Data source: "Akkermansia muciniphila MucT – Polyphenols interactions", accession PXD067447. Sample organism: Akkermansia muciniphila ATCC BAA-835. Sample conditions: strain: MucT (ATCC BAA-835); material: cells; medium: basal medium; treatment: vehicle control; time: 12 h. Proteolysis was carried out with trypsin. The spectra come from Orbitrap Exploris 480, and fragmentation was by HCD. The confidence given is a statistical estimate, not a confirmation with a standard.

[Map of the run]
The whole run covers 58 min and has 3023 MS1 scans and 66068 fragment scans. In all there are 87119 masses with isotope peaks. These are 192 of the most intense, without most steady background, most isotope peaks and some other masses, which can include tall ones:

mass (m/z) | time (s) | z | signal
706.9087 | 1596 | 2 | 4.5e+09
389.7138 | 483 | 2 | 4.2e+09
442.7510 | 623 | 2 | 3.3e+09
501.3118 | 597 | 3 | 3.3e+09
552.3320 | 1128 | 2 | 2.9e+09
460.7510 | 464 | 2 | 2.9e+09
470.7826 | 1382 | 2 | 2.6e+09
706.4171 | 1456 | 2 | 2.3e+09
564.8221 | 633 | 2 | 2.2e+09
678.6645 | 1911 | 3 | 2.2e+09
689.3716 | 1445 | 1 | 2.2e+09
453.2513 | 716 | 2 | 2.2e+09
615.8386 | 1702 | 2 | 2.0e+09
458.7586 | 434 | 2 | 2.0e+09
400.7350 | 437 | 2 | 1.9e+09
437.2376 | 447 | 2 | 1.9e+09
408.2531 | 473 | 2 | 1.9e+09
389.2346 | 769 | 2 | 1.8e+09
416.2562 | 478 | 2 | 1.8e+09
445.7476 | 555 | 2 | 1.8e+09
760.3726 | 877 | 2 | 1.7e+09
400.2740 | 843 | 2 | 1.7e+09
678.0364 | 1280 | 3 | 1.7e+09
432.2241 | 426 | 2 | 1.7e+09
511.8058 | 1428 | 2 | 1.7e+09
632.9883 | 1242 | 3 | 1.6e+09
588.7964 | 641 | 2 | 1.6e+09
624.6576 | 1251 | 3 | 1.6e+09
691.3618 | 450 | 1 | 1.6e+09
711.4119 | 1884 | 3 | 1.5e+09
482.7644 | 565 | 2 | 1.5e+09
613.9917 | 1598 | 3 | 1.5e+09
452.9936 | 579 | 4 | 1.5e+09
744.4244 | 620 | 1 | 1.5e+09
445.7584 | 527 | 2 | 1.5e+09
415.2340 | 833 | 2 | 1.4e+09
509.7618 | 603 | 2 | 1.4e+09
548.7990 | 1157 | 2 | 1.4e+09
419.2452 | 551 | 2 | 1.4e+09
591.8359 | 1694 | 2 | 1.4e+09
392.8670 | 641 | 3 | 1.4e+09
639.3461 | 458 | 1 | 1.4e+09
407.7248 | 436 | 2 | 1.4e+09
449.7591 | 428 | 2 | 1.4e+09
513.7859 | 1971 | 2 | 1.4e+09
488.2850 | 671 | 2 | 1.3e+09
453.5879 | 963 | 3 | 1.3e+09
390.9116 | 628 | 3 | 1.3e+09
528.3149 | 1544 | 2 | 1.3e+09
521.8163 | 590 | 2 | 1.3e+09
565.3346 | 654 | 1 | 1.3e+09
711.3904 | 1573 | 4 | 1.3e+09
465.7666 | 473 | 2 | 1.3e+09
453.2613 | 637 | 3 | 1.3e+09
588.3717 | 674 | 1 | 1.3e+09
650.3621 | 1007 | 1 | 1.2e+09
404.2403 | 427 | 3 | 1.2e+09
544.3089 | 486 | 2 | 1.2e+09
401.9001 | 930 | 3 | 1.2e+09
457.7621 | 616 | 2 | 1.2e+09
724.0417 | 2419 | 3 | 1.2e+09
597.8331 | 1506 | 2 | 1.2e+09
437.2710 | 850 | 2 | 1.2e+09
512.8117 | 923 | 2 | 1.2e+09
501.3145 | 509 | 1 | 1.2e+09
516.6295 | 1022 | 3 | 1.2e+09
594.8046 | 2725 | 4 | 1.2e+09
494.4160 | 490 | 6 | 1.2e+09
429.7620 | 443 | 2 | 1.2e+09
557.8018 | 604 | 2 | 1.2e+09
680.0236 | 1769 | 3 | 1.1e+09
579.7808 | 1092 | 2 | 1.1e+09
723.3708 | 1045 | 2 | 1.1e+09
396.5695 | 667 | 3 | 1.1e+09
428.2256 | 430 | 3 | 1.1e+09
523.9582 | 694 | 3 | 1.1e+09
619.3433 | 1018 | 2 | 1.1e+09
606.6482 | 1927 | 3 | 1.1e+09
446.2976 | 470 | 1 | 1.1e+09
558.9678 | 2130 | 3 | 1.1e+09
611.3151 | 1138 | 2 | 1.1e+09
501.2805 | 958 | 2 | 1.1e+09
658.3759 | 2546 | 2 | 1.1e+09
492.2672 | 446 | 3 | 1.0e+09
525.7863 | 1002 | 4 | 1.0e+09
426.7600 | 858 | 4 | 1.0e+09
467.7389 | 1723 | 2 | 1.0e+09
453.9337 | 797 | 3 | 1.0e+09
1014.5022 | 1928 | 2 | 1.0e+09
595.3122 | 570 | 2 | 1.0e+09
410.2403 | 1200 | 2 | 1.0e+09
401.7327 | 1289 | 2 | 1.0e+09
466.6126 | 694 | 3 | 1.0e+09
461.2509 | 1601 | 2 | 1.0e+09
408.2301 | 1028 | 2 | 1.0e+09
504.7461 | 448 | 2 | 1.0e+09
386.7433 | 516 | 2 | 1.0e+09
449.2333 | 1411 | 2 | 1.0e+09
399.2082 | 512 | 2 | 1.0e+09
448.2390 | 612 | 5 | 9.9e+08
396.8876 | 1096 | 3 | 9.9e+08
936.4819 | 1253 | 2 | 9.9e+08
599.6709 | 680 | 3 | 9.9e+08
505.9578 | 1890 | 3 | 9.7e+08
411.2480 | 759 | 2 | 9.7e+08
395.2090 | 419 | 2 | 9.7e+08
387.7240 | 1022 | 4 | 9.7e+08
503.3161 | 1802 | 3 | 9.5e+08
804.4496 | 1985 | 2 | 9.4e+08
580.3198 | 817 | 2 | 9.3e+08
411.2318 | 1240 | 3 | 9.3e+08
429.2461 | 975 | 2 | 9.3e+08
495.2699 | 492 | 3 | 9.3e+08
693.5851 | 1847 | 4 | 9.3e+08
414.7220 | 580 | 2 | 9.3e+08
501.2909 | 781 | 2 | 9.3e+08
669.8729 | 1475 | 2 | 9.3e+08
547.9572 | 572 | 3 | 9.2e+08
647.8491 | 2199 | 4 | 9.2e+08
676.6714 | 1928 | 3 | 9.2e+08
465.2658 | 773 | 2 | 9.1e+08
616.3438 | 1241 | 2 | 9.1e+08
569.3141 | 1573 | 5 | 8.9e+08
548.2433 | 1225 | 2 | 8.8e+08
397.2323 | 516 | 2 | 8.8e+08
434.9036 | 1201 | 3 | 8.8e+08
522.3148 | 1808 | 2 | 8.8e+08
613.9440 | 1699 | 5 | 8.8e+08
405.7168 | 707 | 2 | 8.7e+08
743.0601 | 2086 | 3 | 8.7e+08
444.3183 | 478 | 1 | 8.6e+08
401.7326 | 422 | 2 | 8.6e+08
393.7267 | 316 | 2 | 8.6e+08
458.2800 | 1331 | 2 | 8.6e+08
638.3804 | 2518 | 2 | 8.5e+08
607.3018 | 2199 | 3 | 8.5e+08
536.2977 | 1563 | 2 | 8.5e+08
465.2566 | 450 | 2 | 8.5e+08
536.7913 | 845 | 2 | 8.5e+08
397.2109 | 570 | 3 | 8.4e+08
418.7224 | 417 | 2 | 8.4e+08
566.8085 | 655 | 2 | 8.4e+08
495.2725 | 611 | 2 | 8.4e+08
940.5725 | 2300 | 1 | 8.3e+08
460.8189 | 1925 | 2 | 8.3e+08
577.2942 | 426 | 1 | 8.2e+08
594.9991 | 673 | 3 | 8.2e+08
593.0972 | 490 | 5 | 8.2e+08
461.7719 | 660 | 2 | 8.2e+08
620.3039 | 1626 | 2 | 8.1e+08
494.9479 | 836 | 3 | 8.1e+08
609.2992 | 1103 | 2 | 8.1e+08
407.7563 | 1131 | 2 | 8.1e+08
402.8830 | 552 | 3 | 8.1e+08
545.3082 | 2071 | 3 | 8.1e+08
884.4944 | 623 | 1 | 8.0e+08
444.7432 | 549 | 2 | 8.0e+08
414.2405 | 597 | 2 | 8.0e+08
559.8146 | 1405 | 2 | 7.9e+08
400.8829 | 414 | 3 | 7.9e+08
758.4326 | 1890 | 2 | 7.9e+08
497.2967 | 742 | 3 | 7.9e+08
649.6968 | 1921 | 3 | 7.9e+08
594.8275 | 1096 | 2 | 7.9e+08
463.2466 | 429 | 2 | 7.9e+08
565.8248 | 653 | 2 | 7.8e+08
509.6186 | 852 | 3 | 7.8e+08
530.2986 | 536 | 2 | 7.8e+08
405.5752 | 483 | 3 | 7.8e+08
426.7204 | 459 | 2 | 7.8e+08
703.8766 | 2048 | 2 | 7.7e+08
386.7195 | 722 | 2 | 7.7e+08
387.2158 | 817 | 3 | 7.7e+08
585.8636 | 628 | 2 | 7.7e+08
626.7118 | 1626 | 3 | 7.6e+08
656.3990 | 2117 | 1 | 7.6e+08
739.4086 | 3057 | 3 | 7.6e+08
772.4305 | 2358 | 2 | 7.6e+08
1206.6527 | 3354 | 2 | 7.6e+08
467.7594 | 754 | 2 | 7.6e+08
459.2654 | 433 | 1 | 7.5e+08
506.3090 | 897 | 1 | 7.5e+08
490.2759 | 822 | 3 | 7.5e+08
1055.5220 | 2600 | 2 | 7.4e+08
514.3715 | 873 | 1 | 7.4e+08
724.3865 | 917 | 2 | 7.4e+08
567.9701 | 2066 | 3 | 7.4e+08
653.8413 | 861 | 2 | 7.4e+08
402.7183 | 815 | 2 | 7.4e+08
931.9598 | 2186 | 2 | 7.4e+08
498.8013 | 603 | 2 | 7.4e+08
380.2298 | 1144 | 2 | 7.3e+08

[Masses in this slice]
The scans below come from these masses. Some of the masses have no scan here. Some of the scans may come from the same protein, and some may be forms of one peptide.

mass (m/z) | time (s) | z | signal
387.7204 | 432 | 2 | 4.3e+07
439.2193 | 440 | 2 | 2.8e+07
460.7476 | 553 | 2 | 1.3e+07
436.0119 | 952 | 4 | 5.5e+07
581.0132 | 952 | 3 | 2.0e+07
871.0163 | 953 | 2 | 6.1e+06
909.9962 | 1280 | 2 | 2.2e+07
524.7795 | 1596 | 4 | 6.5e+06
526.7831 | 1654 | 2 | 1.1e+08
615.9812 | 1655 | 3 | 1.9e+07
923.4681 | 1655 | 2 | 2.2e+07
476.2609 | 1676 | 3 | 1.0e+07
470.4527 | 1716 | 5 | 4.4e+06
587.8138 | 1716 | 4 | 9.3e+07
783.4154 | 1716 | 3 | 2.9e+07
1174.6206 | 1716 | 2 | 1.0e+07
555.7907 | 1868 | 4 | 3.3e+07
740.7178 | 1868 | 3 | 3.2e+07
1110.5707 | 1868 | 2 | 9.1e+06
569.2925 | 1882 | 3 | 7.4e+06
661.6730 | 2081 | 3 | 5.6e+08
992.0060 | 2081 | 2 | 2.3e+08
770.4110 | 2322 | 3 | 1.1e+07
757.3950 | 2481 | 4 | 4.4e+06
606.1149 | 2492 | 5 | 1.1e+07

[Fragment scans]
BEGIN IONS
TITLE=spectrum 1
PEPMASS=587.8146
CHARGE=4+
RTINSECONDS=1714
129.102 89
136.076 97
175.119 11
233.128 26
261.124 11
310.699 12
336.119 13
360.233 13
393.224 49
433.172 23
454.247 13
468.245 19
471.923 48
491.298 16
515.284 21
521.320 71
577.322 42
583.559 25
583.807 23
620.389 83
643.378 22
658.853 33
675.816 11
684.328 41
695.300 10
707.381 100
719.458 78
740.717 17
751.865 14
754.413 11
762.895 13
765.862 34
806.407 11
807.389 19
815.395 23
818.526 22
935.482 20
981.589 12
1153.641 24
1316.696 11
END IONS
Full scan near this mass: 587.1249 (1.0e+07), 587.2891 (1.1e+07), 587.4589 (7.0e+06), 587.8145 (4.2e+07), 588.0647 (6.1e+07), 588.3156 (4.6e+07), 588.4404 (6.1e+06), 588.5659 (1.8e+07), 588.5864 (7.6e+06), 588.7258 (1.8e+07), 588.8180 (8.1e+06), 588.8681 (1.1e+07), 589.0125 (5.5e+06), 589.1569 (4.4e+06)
Peak identities:
immonium Y	136.076
y1	175.119
int. PY-CO	233.128
int. PY	261.124
y5 2+	310.699
int. YGD	336.119
y6 2+	360.233
y3	393.224
int. PYGD	433.172
b8 2+	468.245
y12 3+	471.923
y8 2+	491.298
b5	515.284
y4	521.320
y10 2+	577.322
p-NH3 4+	583.559
p-NH3 4+ iso1	583.807
y5	620.389
b6	643.378
y11 2+	658.853
b12-NH3 2+	675.816
b12 2+	684.328
int. PYGDYV	695.300
y12 2+	707.381
y6	719.458
y19 3+	740.717
y13-H2O 2+	762.895
b13 2+	765.862
b14 2+	815.395
y7	818.526
b8	935.482
y8	981.589
y10	1153.641
y11	1316.696
Proposed peptide: KGSLEKYEPYGDYVVVKFAR
Match confidence: 99%
Source protein: Carbamoyl phosphate synthase large chain (carB, B2UPH5)

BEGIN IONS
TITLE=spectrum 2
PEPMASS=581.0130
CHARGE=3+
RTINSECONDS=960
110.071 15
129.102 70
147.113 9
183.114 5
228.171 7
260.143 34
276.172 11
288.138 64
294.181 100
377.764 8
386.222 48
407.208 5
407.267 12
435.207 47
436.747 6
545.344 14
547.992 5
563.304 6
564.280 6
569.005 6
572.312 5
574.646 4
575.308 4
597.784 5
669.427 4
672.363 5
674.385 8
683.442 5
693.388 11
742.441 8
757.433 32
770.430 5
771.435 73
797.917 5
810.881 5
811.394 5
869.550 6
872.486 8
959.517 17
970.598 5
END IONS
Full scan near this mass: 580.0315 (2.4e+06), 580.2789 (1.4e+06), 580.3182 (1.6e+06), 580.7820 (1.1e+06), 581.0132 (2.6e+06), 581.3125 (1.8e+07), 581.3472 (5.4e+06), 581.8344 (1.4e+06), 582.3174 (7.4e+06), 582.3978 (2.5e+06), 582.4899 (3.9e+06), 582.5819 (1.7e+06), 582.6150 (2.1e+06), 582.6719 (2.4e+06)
Peak identities:
y1-H2O	129.102
y1	147.113
b2	228.171
y6 2+	386.222
y7 2+	436.747
y4	545.344
y14 3+	547.992
b6	669.427
y5	674.385
y12 2+	693.388
y13 2+	757.433
y6	771.435
b8	869.550
y7	872.486
y8	959.517
b9	970.598
Proposed peptide: VKKLEALSTPELREK
Match confidence: 99%
Source protein: Carbamoyl phosphate synthase large chain (carB, B2UPH5)

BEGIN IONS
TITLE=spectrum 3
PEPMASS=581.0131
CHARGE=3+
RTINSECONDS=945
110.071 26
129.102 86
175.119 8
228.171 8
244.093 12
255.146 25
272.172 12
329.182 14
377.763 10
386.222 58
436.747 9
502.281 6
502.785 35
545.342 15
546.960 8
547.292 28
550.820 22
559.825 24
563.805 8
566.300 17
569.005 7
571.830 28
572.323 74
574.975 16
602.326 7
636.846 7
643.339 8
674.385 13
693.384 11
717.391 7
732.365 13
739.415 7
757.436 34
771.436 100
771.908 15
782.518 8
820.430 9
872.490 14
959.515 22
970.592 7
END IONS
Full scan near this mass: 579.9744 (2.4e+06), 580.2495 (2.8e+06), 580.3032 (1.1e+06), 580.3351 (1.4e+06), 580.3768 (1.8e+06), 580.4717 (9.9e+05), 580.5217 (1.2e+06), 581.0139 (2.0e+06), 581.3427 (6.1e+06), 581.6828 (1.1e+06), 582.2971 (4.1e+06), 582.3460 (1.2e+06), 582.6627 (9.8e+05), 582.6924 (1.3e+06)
Same precursor as scan 2 and at about the same time. Recurring here: that scan's y5, y6, y6 2+, y7, y7 2+, y8, y12 2+ and y13 2+.
Peak identities:
y1-H2O	129.102
b2	228.171
y5-NH3 2+	329.182
y6 2+	386.222
y7 2+	436.747
y4	545.342
y10-NH3 2+	563.805
y10 2+	572.323
y11 2+	636.846
y5	674.385
y12 2+	693.384
y13 2+	757.436
y6	771.436
b7	782.518
y7	872.490
y8	959.515
b9	970.592
Proposed peptide: VKKLEALSTPELREK
Match confidence: 99%
Source protein: Carbamoyl phosphate synthase large chain (carB, B2UPH5)

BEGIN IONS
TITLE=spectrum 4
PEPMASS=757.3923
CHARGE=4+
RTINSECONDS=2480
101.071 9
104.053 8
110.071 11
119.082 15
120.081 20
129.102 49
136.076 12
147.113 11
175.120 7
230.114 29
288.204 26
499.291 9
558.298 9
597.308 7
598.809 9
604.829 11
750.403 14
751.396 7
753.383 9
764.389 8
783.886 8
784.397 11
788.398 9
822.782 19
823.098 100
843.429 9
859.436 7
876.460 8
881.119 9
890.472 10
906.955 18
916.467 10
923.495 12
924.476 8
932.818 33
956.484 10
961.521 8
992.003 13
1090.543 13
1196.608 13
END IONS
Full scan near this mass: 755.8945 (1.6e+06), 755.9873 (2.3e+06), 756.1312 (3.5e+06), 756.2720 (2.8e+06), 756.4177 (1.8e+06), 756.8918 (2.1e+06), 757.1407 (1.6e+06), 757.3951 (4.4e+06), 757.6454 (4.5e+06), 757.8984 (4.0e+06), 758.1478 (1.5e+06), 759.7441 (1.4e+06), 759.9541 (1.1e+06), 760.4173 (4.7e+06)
Peak identities:
immonium Q	101.071
immonium M	104.053
immonium F	120.081
y1-H2O	129.102
y1	147.113
a3	230.114
b5	499.291
b11 2+	558.298
y10 2+	598.809
y13 2+	764.389
y23 3+	843.429
b17 2+	859.436
y24 3+	881.119
y16 2+	906.955
b9	916.467
y17 2+	956.484
y18 2+	992.003
y10	1196.608
Proposed peptide: AADKLGTQMKAVGEVMSIGQNFKEAFQK
Match confidence: 90%
Source protein: Carbamoyl phosphate synthase large chain (carB, B2UPH5)

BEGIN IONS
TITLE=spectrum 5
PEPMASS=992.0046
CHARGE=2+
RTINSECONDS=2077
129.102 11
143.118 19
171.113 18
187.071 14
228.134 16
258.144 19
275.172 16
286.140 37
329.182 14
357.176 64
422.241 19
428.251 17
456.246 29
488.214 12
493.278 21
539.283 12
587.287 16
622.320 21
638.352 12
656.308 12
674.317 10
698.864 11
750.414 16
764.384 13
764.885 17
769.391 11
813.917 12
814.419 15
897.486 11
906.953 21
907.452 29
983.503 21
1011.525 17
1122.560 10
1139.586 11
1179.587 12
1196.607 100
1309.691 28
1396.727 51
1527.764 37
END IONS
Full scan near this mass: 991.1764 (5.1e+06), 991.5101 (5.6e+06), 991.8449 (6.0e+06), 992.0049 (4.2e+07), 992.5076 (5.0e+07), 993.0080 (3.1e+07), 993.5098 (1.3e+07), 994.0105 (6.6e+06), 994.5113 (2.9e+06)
Compared with scan 4, the neutral mass is about 1043.55 Da lighter. The peaks in common include scan 4's y10, y13 2+ and y16 2+.
Peak identities:
y1-H2O	129.102
a2	143.118
b2	171.113
int. GE	187.071
b3	228.134
y2-NH3	258.144
y2	275.172
int. VGE	286.140
a4	329.182
b4	357.176
y3	422.241
a5	428.251
b5	456.246
y4	493.278
b6	587.287
y5	622.320
b7-H2O	656.308
b7	674.317
y12 2+	698.864
y6	750.414
y13 2+	764.384
y13 2+ iso1	764.885
b8-H2O	769.391
y14 2+	813.917
y14 2+ iso1	814.419
y7	897.486
y16 2+	906.953
y16 2+ iso1	907.452
y8	1011.525
y9-NH3	1122.560
y9	1139.586
y10-NH3	1179.587
y10	1196.607
y11	1309.691
y12	1396.727
y13	1527.764
Proposed peptide: AVGEVMSIGQNFKEAFQK
Match confidence: 99%
Source protein: Carbamoyl phosphate synthase large chain (carB, B2UPH5)

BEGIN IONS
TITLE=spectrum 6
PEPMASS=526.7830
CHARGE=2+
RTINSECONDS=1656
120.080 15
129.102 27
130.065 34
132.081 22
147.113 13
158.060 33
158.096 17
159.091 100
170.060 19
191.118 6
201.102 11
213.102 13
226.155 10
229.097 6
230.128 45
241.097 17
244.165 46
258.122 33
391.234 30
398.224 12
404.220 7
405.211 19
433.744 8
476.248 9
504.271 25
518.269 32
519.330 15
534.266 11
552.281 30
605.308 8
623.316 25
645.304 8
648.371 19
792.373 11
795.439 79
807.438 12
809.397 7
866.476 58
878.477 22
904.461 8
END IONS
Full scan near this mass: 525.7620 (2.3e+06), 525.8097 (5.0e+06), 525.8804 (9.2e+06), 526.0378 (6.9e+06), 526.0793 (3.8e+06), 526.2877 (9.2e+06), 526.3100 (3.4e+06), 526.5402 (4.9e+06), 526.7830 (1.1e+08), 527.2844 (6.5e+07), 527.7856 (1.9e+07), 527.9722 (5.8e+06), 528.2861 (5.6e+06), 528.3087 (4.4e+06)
Peak identities:
immonium F	120.080
y1-H2O	129.102
y1	147.113
immonium W	159.091
y2-H2O	226.155
a2	230.128
y2	244.165
b2	258.122
y3	391.234
y6 2+	398.224
int. FEK	405.211
y7 2+	433.744
int. AFEK	476.248
p-NH3 2+	518.269
y4	519.330
int. FEKF	552.281
b5-NH3	645.304
y5	648.371
b6-NH3	792.373
y6	795.439
b6	809.397
y7	866.476
Proposed peptide: WAFEKFPK
Match confidence: 99%
Source protein: Carbamoyl phosphate synthase large chain (carB, B2UPH5)

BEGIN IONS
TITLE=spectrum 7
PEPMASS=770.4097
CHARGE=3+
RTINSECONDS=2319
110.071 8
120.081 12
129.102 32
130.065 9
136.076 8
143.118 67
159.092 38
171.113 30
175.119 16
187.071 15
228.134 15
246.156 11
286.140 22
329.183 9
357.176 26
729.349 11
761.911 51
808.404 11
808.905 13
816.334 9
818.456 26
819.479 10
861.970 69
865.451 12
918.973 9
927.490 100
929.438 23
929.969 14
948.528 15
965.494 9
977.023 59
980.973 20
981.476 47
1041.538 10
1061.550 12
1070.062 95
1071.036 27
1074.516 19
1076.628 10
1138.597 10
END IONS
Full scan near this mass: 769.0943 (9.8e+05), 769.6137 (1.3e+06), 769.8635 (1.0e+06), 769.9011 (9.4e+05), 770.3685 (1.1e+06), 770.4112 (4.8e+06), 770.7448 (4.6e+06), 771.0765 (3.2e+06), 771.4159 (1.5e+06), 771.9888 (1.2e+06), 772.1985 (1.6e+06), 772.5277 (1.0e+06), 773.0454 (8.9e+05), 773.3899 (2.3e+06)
Relative to scan 5, the neutral mass is about 326.21 Da heavier. Shared peaks include that scan's b2, b3 and b4. Moved by the same mass, divided by the ion's charge: scan 5's y4 to 819.479 (y7 here), y5 to 948.528 (y8 here), y6 to 1076.628 (y9 here), y12 2+ to 861.970 (y15 2+ here), y13 2+ to 927.490 (y16 2+ here).
Peak identities:
immonium F	120.081
a2	143.118
b2	171.113
y1	175.119
int. GE	187.071
b3	228.134
int. VGE	286.140
a4	329.183
b4	357.176
y13 2+	761.911
y14 2+	818.456
y7	819.479
y15 2+	861.970
y16-NH3 2+	918.973
y16 2+	927.490
y8	948.528
y17 2+	977.023
y18 2+	1041.538
y19-NH3 2+	1061.550
y19 2+	1070.062
y9	1076.628
Proposed peptide: AVGEVMSIGQNFKEAFQKAVR
Match confidence: 99%
Source protein: Carbamoyl phosphate synthase large chain (carB, B2UPH5)

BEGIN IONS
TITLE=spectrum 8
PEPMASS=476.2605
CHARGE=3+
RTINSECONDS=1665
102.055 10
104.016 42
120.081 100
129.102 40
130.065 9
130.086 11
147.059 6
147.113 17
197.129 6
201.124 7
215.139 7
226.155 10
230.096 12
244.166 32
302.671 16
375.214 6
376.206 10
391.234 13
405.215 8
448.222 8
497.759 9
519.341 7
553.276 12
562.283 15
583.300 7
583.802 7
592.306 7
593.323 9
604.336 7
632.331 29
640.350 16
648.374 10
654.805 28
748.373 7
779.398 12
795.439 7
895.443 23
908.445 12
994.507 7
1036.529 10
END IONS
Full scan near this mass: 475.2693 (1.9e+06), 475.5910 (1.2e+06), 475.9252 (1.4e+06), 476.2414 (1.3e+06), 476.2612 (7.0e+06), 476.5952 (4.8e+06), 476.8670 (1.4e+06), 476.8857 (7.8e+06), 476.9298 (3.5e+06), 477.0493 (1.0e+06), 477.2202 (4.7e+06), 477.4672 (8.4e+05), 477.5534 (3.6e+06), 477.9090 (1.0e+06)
Against scan 6, this peptide measures about 374.21 Da heavier. Shared peaks include scan 6's y1, y2, y3, y5 and y6. Moved by the same mass: scan 6's b2 to 632.331 (b5 here).
Peak identities:
immonium E	102.055
immonium F	120.081
y1-H2O	129.102
y1-NH3	130.086
y1	147.113
y2-H2O	226.155
y2	244.166
b3	375.214
y3	391.234
int. FEK	405.215
b9-H2O 2+	583.300
b9-H2O 2+ iso1	583.802
b9 2+	592.306
a5	604.336
b5	632.331
y10 2+	640.350
y5	648.374
b6	779.398
y6	795.439
b7	908.445
b8	1036.529
Proposed peptide: FARWAFEKFPK
Match confidence: 99%
Source protein: Carbamoyl phosphate synthase large chain (carB, B2UPH5)

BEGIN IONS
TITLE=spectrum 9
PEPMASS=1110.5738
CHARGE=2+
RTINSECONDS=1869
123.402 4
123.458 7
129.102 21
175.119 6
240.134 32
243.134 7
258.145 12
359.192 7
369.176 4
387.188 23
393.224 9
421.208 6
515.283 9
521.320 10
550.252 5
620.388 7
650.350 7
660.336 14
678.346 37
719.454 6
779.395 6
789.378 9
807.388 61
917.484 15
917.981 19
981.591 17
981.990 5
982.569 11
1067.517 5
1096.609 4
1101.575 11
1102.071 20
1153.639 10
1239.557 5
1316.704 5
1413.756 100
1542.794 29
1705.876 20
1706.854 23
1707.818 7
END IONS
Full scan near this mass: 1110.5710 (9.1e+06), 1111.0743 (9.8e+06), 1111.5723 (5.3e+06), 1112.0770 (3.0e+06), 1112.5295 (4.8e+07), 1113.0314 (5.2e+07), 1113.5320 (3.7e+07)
Compared with scan 1, this peptide measures about 128.10 Da lighter. The peaks in common include that scan's y1, y3, y4, y5, y6, y8, y10 and y11. Moved by the same mass: scan 1's b5 to 387.188 (b4 here), b6 to 515.283 (b5 here), b8 to 807.388 (b7 here).
Peak identities:
y1	175.119
b3-H2O	240.134
int. LE	243.134
b3	258.145
a4	359.192
b4-H2O	369.176
b4	387.188
y3	393.224
int. EKY	421.208
b5	515.283
y4	521.320
int. EKYE	550.252
y5	620.388
a6	650.350
b6-H2O	660.336
b6	678.346
y6	719.454
a7	779.395
b7-H2O	789.378
b7	807.388
y15 2+	917.484
y15 2+ iso1	917.981
y8	981.591
b9	1067.517
y9	1096.609
p-H2O 2+	1101.575
p-H2O 2+ iso1	1102.071
y10	1153.639
b11	1239.557
y11	1316.704
y12	1413.756
y13	1542.794
y14	1705.876
Proposed peptide: GSLEKYEPYGDYVVVKFAR
Match confidence: 99%
Source protein: Carbamoyl phosphate synthase large chain (carB, B2UPH5)

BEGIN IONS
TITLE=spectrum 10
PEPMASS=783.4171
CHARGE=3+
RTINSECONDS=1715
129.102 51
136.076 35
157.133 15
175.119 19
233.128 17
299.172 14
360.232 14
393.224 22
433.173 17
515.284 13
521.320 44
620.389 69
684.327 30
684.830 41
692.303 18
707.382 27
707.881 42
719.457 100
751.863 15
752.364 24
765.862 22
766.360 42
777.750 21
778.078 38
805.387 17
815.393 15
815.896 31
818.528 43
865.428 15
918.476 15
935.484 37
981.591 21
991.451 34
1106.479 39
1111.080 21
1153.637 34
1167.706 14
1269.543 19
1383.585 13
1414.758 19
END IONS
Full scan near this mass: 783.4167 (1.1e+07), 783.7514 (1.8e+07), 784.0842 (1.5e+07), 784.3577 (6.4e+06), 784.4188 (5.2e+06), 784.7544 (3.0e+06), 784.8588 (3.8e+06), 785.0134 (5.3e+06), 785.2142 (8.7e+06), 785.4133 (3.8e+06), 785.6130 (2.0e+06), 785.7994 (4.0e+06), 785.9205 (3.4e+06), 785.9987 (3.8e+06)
Same neutral mass as scan 1, at another charge and at about the same time. Recurring here: scan 1's y4, y5, y6, y6 2+, y7, y8, y10 and y12 2+.
Peak identities:
immonium Y	136.076
y1	175.119
y6 2+	360.232
y3	393.224
int. PYGD	433.173
b5	515.284
y4	521.320
y5	620.389
b12 2+	684.327
b12 2+ iso1	684.830
y12 2+	707.382
y12 2+ iso1	707.881
y6	719.457
b13 2+	765.862
b14 2+	815.393
y7	818.528
b8	935.484
y8	981.591
y10	1153.637
Proposed peptide: KGSLEKYEPYGDYVVVKFAR
Match confidence: 99%
Source protein: Carbamoyl phosphate synthase large chain (carB, B2UPH5)
Probably co-isolated: ALNYDGEIEQMER, 2+, precursor 784.36. Ions: b3 299.172, y5 692.303, y6 805.387, y8 991.451, y9 1106.479, y10 1269.543, y11 1383.585

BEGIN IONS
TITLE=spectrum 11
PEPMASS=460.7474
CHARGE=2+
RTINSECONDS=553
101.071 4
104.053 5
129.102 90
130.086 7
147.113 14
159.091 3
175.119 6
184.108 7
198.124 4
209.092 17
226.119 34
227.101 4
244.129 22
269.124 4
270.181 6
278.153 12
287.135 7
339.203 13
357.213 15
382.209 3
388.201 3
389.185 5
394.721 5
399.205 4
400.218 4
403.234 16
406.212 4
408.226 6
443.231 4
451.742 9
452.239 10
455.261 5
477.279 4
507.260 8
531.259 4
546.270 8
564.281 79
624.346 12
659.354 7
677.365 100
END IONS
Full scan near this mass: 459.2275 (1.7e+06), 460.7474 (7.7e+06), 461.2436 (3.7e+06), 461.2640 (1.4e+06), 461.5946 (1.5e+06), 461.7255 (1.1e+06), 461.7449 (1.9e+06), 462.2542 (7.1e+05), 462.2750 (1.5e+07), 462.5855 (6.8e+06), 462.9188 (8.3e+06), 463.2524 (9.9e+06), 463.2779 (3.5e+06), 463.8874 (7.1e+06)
Peak identities:
immonium Q	101.071
immonium M	104.053
y1-H2O	129.102
y1-NH3	130.086
y1	147.113
b2-H2O	226.119
b2-NH3	227.101
b2	244.129
int. GTQ-H2O	269.124
y2	278.153
int. GTQ	287.135
b3-H2O	339.203
b3	357.213
y3-H2O	388.201
y3-NH3	389.185
y7-NH3 2+	394.721
int. LGTQ	400.218
y7 2+	403.234
y3	406.212
p-H2O 2+	451.742
p-H2O 2+ iso1	452.239
y4	507.260
y5-H2O	546.270
y5	564.281
y6-H2O	659.354
y6	677.365
Proposed peptide: DKLGTQMK
Match confidence: 99%
Source protein: Carbamoyl phosphate synthase large chain (carB, B2UPH5)

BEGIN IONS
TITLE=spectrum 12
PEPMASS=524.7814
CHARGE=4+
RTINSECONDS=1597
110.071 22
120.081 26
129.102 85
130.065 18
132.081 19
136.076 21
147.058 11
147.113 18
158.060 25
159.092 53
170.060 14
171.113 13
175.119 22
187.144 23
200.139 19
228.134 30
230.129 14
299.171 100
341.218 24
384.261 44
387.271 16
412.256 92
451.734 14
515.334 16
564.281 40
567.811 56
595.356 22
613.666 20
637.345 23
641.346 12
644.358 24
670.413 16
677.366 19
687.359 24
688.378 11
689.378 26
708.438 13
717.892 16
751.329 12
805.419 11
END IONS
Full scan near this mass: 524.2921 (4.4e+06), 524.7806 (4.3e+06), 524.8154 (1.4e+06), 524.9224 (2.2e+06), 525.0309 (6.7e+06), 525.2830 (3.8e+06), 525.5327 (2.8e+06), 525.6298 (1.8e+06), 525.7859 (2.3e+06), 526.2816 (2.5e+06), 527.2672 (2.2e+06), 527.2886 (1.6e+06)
Against scan 11, this peptide measures about 1175.62 Da heavier. Shared peaks include that scan's y1, y5 and y6.
Peak identities:
immonium F	120.081
y1-H2O	129.102
y1	147.113
immonium W	159.092
a2	230.129
y5	564.281
y16 3+	613.666
y17 3+	637.345
y12 2+	644.358
y6	677.366
y13 2+	717.892
Proposed peptide: WAFEKFPKAADKLGTQMK
Match confidence: 90%
Source protein: Carbamoyl phosphate synthase large chain (carB, B2UPH5)

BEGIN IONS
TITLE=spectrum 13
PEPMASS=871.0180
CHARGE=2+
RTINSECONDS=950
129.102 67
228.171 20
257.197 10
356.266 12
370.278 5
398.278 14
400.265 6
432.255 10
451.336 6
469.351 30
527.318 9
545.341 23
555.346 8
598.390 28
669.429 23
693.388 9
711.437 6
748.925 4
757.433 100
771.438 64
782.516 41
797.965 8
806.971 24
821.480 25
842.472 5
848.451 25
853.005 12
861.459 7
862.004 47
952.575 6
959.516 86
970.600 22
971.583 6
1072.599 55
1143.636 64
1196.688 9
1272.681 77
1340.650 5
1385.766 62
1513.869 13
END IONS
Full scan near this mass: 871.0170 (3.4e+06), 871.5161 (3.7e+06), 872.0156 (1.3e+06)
Same neutral mass as scan 3, at another charge and at about the same time. The peaks in common include that scan's b2, b7, b9, y4, y6, y8, y12 2+ and y13 2+.
Peak identities:
y1-H2O	129.102
b2	228.171
int. KK	257.197
b3	356.266
y3	432.255
b4-H2O	451.336
b4	469.351
y4	545.341
b5	598.390
b6	669.429
y12 2+	693.388
y13-NH3 2+	748.925
y13 2+	757.433
y6	771.438
b7	782.516
b14 2+	797.965
y14 2+	821.480
p-H2O 2+	862.004
b9-H2O	952.575
y8	959.516
b9	970.600
y9	1072.599
y10	1143.636
b11	1196.688
y11	1272.681
y12	1385.766
y13	1513.869
Proposed peptide: VKKLEALSTPELREK
Match confidence: 99%
Source protein: Carbamoyl phosphate synthase large chain (carB, B2UPH5)

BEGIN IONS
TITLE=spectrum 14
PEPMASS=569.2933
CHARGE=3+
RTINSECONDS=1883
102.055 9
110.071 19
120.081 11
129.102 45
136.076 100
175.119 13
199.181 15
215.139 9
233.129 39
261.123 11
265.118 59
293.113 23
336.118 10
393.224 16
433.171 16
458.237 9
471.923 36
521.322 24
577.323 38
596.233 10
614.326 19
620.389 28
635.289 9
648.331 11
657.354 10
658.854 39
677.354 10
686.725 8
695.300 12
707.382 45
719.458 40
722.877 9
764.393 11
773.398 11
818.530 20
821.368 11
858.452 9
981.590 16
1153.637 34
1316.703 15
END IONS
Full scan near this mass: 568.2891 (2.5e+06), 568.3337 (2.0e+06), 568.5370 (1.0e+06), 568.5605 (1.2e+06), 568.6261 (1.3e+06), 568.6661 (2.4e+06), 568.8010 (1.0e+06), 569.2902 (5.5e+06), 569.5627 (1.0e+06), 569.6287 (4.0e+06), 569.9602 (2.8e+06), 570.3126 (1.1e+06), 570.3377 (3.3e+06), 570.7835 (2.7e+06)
Against scan 9, the neutral mass is about 514.27 Da lighter. The peaks in common include scan 9's y1, y3, y4, y5, y6, y8, y10 and y11. Shifted by that mass: that scan's b7 to 293.113 (b2 here).
Peak identities:
immonium E	102.055
immonium F	120.081
immonium Y	136.076
y1	175.119
int. PY-CO	233.129
int. PY	261.123
a2	265.118
b2	293.113
int. YGD	336.118
y3	393.224
int. PYGD	433.171
y12 3+	471.923
y4	521.322
y10 2+	577.323
int. PYGDY	596.233
y5	620.389
y11 2+	658.854
int. PYGDYV	695.300
y12 2+	707.382
y6	719.458
y7	818.530
y8	981.590
y10	1153.637
y11	1316.703
Proposed peptide: YEPYGDYVVVKFAR
Match confidence: 99%
Source protein: Carbamoyl phosphate synthase large chain (carB, B2UPH5)

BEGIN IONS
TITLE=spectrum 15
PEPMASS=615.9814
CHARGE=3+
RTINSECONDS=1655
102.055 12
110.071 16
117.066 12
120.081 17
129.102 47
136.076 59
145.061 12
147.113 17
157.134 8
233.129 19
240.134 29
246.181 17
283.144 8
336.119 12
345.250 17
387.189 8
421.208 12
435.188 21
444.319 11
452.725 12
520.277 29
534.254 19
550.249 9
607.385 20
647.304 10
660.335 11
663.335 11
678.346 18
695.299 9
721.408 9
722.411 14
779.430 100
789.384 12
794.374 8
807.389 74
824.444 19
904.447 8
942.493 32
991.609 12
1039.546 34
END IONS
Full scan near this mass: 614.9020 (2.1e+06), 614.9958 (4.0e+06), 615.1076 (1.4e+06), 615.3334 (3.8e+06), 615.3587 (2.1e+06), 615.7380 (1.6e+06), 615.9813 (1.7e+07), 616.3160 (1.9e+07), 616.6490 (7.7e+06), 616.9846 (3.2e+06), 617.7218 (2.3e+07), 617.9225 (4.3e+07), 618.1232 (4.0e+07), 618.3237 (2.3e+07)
Compared with scan 9, this peptide measures about 374.21 Da lighter. Shared peaks include scan 9's b4, b6 and b7. Shifted by that mass: scan 9's y4 to 147.113 (y1 here), y5 to 246.181 (y2 here), y6 to 345.250 (y3 here), y8 to 607.385 (y5 here), y9 to 722.411 (y6 here).
Peak identities:
immonium E	102.055
a2	117.066
y1-H2O	129.102
immonium Y	136.076
b2	145.061
y1	147.113
b3-H2O	240.134
y2	246.181
int. YGD	336.119
y3	345.250
b4	387.189
int. EKY	421.208
int. GDYV	435.188
y4	444.319
b8 2+	452.725
y9 2+	520.277
b9 2+	534.254
int. EKYE	550.249
y5	607.385
b6-H2O	660.335
b6	678.346
int. PYGDYV	695.299
y6	722.411
y7	779.430
b7-H2O	789.384
b7	807.389
b8	904.447
y8	942.493
y9	1039.546
Proposed peptide: GSLEKYEPYGDYVVVK
Match confidence: 99%
Source protein: Carbamoyl phosphate synthase large chain (carB, B2UPH5)

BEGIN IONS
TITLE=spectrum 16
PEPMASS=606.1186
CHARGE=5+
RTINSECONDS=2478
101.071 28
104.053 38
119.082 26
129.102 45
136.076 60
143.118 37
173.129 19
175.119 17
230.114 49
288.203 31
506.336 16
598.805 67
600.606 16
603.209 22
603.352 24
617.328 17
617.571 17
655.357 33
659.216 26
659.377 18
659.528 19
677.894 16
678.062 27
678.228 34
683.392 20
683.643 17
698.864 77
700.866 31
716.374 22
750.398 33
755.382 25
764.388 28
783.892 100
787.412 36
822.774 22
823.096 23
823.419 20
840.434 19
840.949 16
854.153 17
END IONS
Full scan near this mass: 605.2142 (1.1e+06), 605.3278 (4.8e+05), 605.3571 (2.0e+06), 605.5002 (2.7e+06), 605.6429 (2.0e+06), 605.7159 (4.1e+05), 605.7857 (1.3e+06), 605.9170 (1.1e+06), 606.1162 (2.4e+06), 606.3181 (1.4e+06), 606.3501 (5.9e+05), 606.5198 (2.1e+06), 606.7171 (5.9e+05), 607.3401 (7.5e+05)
Peak identities:
immonium Q	101.071
immonium M	104.053
y1-H2O	129.102
a3	230.114
y10 2+	598.805
y11 2+	655.357
y12 2+	698.864
b14 2+	700.866
b15 2+	750.398
y13-H2O 2+	755.382
y13 2+	764.388
Proposed peptide: AADKLGTQMKAVGEVMSIGQNFKEAFQK
Match confidence: 60%
Source protein: Carbamoyl phosphate synthase large chain (carB, B2UPH5), if the peptide is right

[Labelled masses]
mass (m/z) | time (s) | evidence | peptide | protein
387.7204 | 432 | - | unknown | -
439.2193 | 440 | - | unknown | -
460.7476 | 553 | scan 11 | DKLGTQMK | carB
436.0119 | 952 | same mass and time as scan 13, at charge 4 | VKKLEALSTPELREK | carB
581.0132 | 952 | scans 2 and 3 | VKKLEALSTPELREK | carB
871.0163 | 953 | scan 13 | VKKLEALSTPELREK | carB
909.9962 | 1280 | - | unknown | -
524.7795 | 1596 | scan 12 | WAFEKFPKAADKLGTQMK | carB
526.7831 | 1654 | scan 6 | WAFEKFPK | carB
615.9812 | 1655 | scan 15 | GSLEKYEPYGDYVVVK | carB
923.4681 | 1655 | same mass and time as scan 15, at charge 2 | GSLEKYEPYGDYVVVK | carB
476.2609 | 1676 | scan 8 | FARWAFEKFPK | carB
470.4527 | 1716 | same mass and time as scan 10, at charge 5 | KGSLEKYEPYGDYVVVKFAR | carB
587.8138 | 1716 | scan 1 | KGSLEKYEPYGDYVVVKFAR | carB
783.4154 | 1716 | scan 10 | KGSLEKYEPYGDYVVVKFAR | carB
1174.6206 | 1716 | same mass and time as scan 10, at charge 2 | KGSLEKYEPYGDYVVVKFAR | carB
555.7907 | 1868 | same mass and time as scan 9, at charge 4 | GSLEKYEPYGDYVVVKFAR | carB
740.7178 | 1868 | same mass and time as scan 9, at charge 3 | GSLEKYEPYGDYVVVKFAR | carB
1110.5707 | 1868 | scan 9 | GSLEKYEPYGDYVVVKFAR | carB
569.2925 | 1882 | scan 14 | YEPYGDYVVVKFAR | carB
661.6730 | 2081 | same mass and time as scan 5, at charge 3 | AVGEVMSIGQNFKEAFQK | carB
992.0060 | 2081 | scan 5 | AVGEVMSIGQNFKEAFQK | carB
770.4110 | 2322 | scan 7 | AVGEVMSIGQNFKEAFQKAVR | carB
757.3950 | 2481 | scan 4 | AADKLGTQMKAVGEVMSIGQNFKEAFQK | carB
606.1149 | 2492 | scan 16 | AADKLGTQMKAVGEVMSIGQNFKEAFQK (uncertain) | carB, if the peptide is right

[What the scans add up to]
- Scans 1, 2, 3, 4, 5, 6, 7, 8, 9, 10, 11, 12, 13, 14 and 15: 12 peptides of Carbamoyl phosphate synthase large chain (carB, B2UPH5). These scans cover residues 339-397 and 409-423 of its 1064 residues. Scan 16 may belong here too.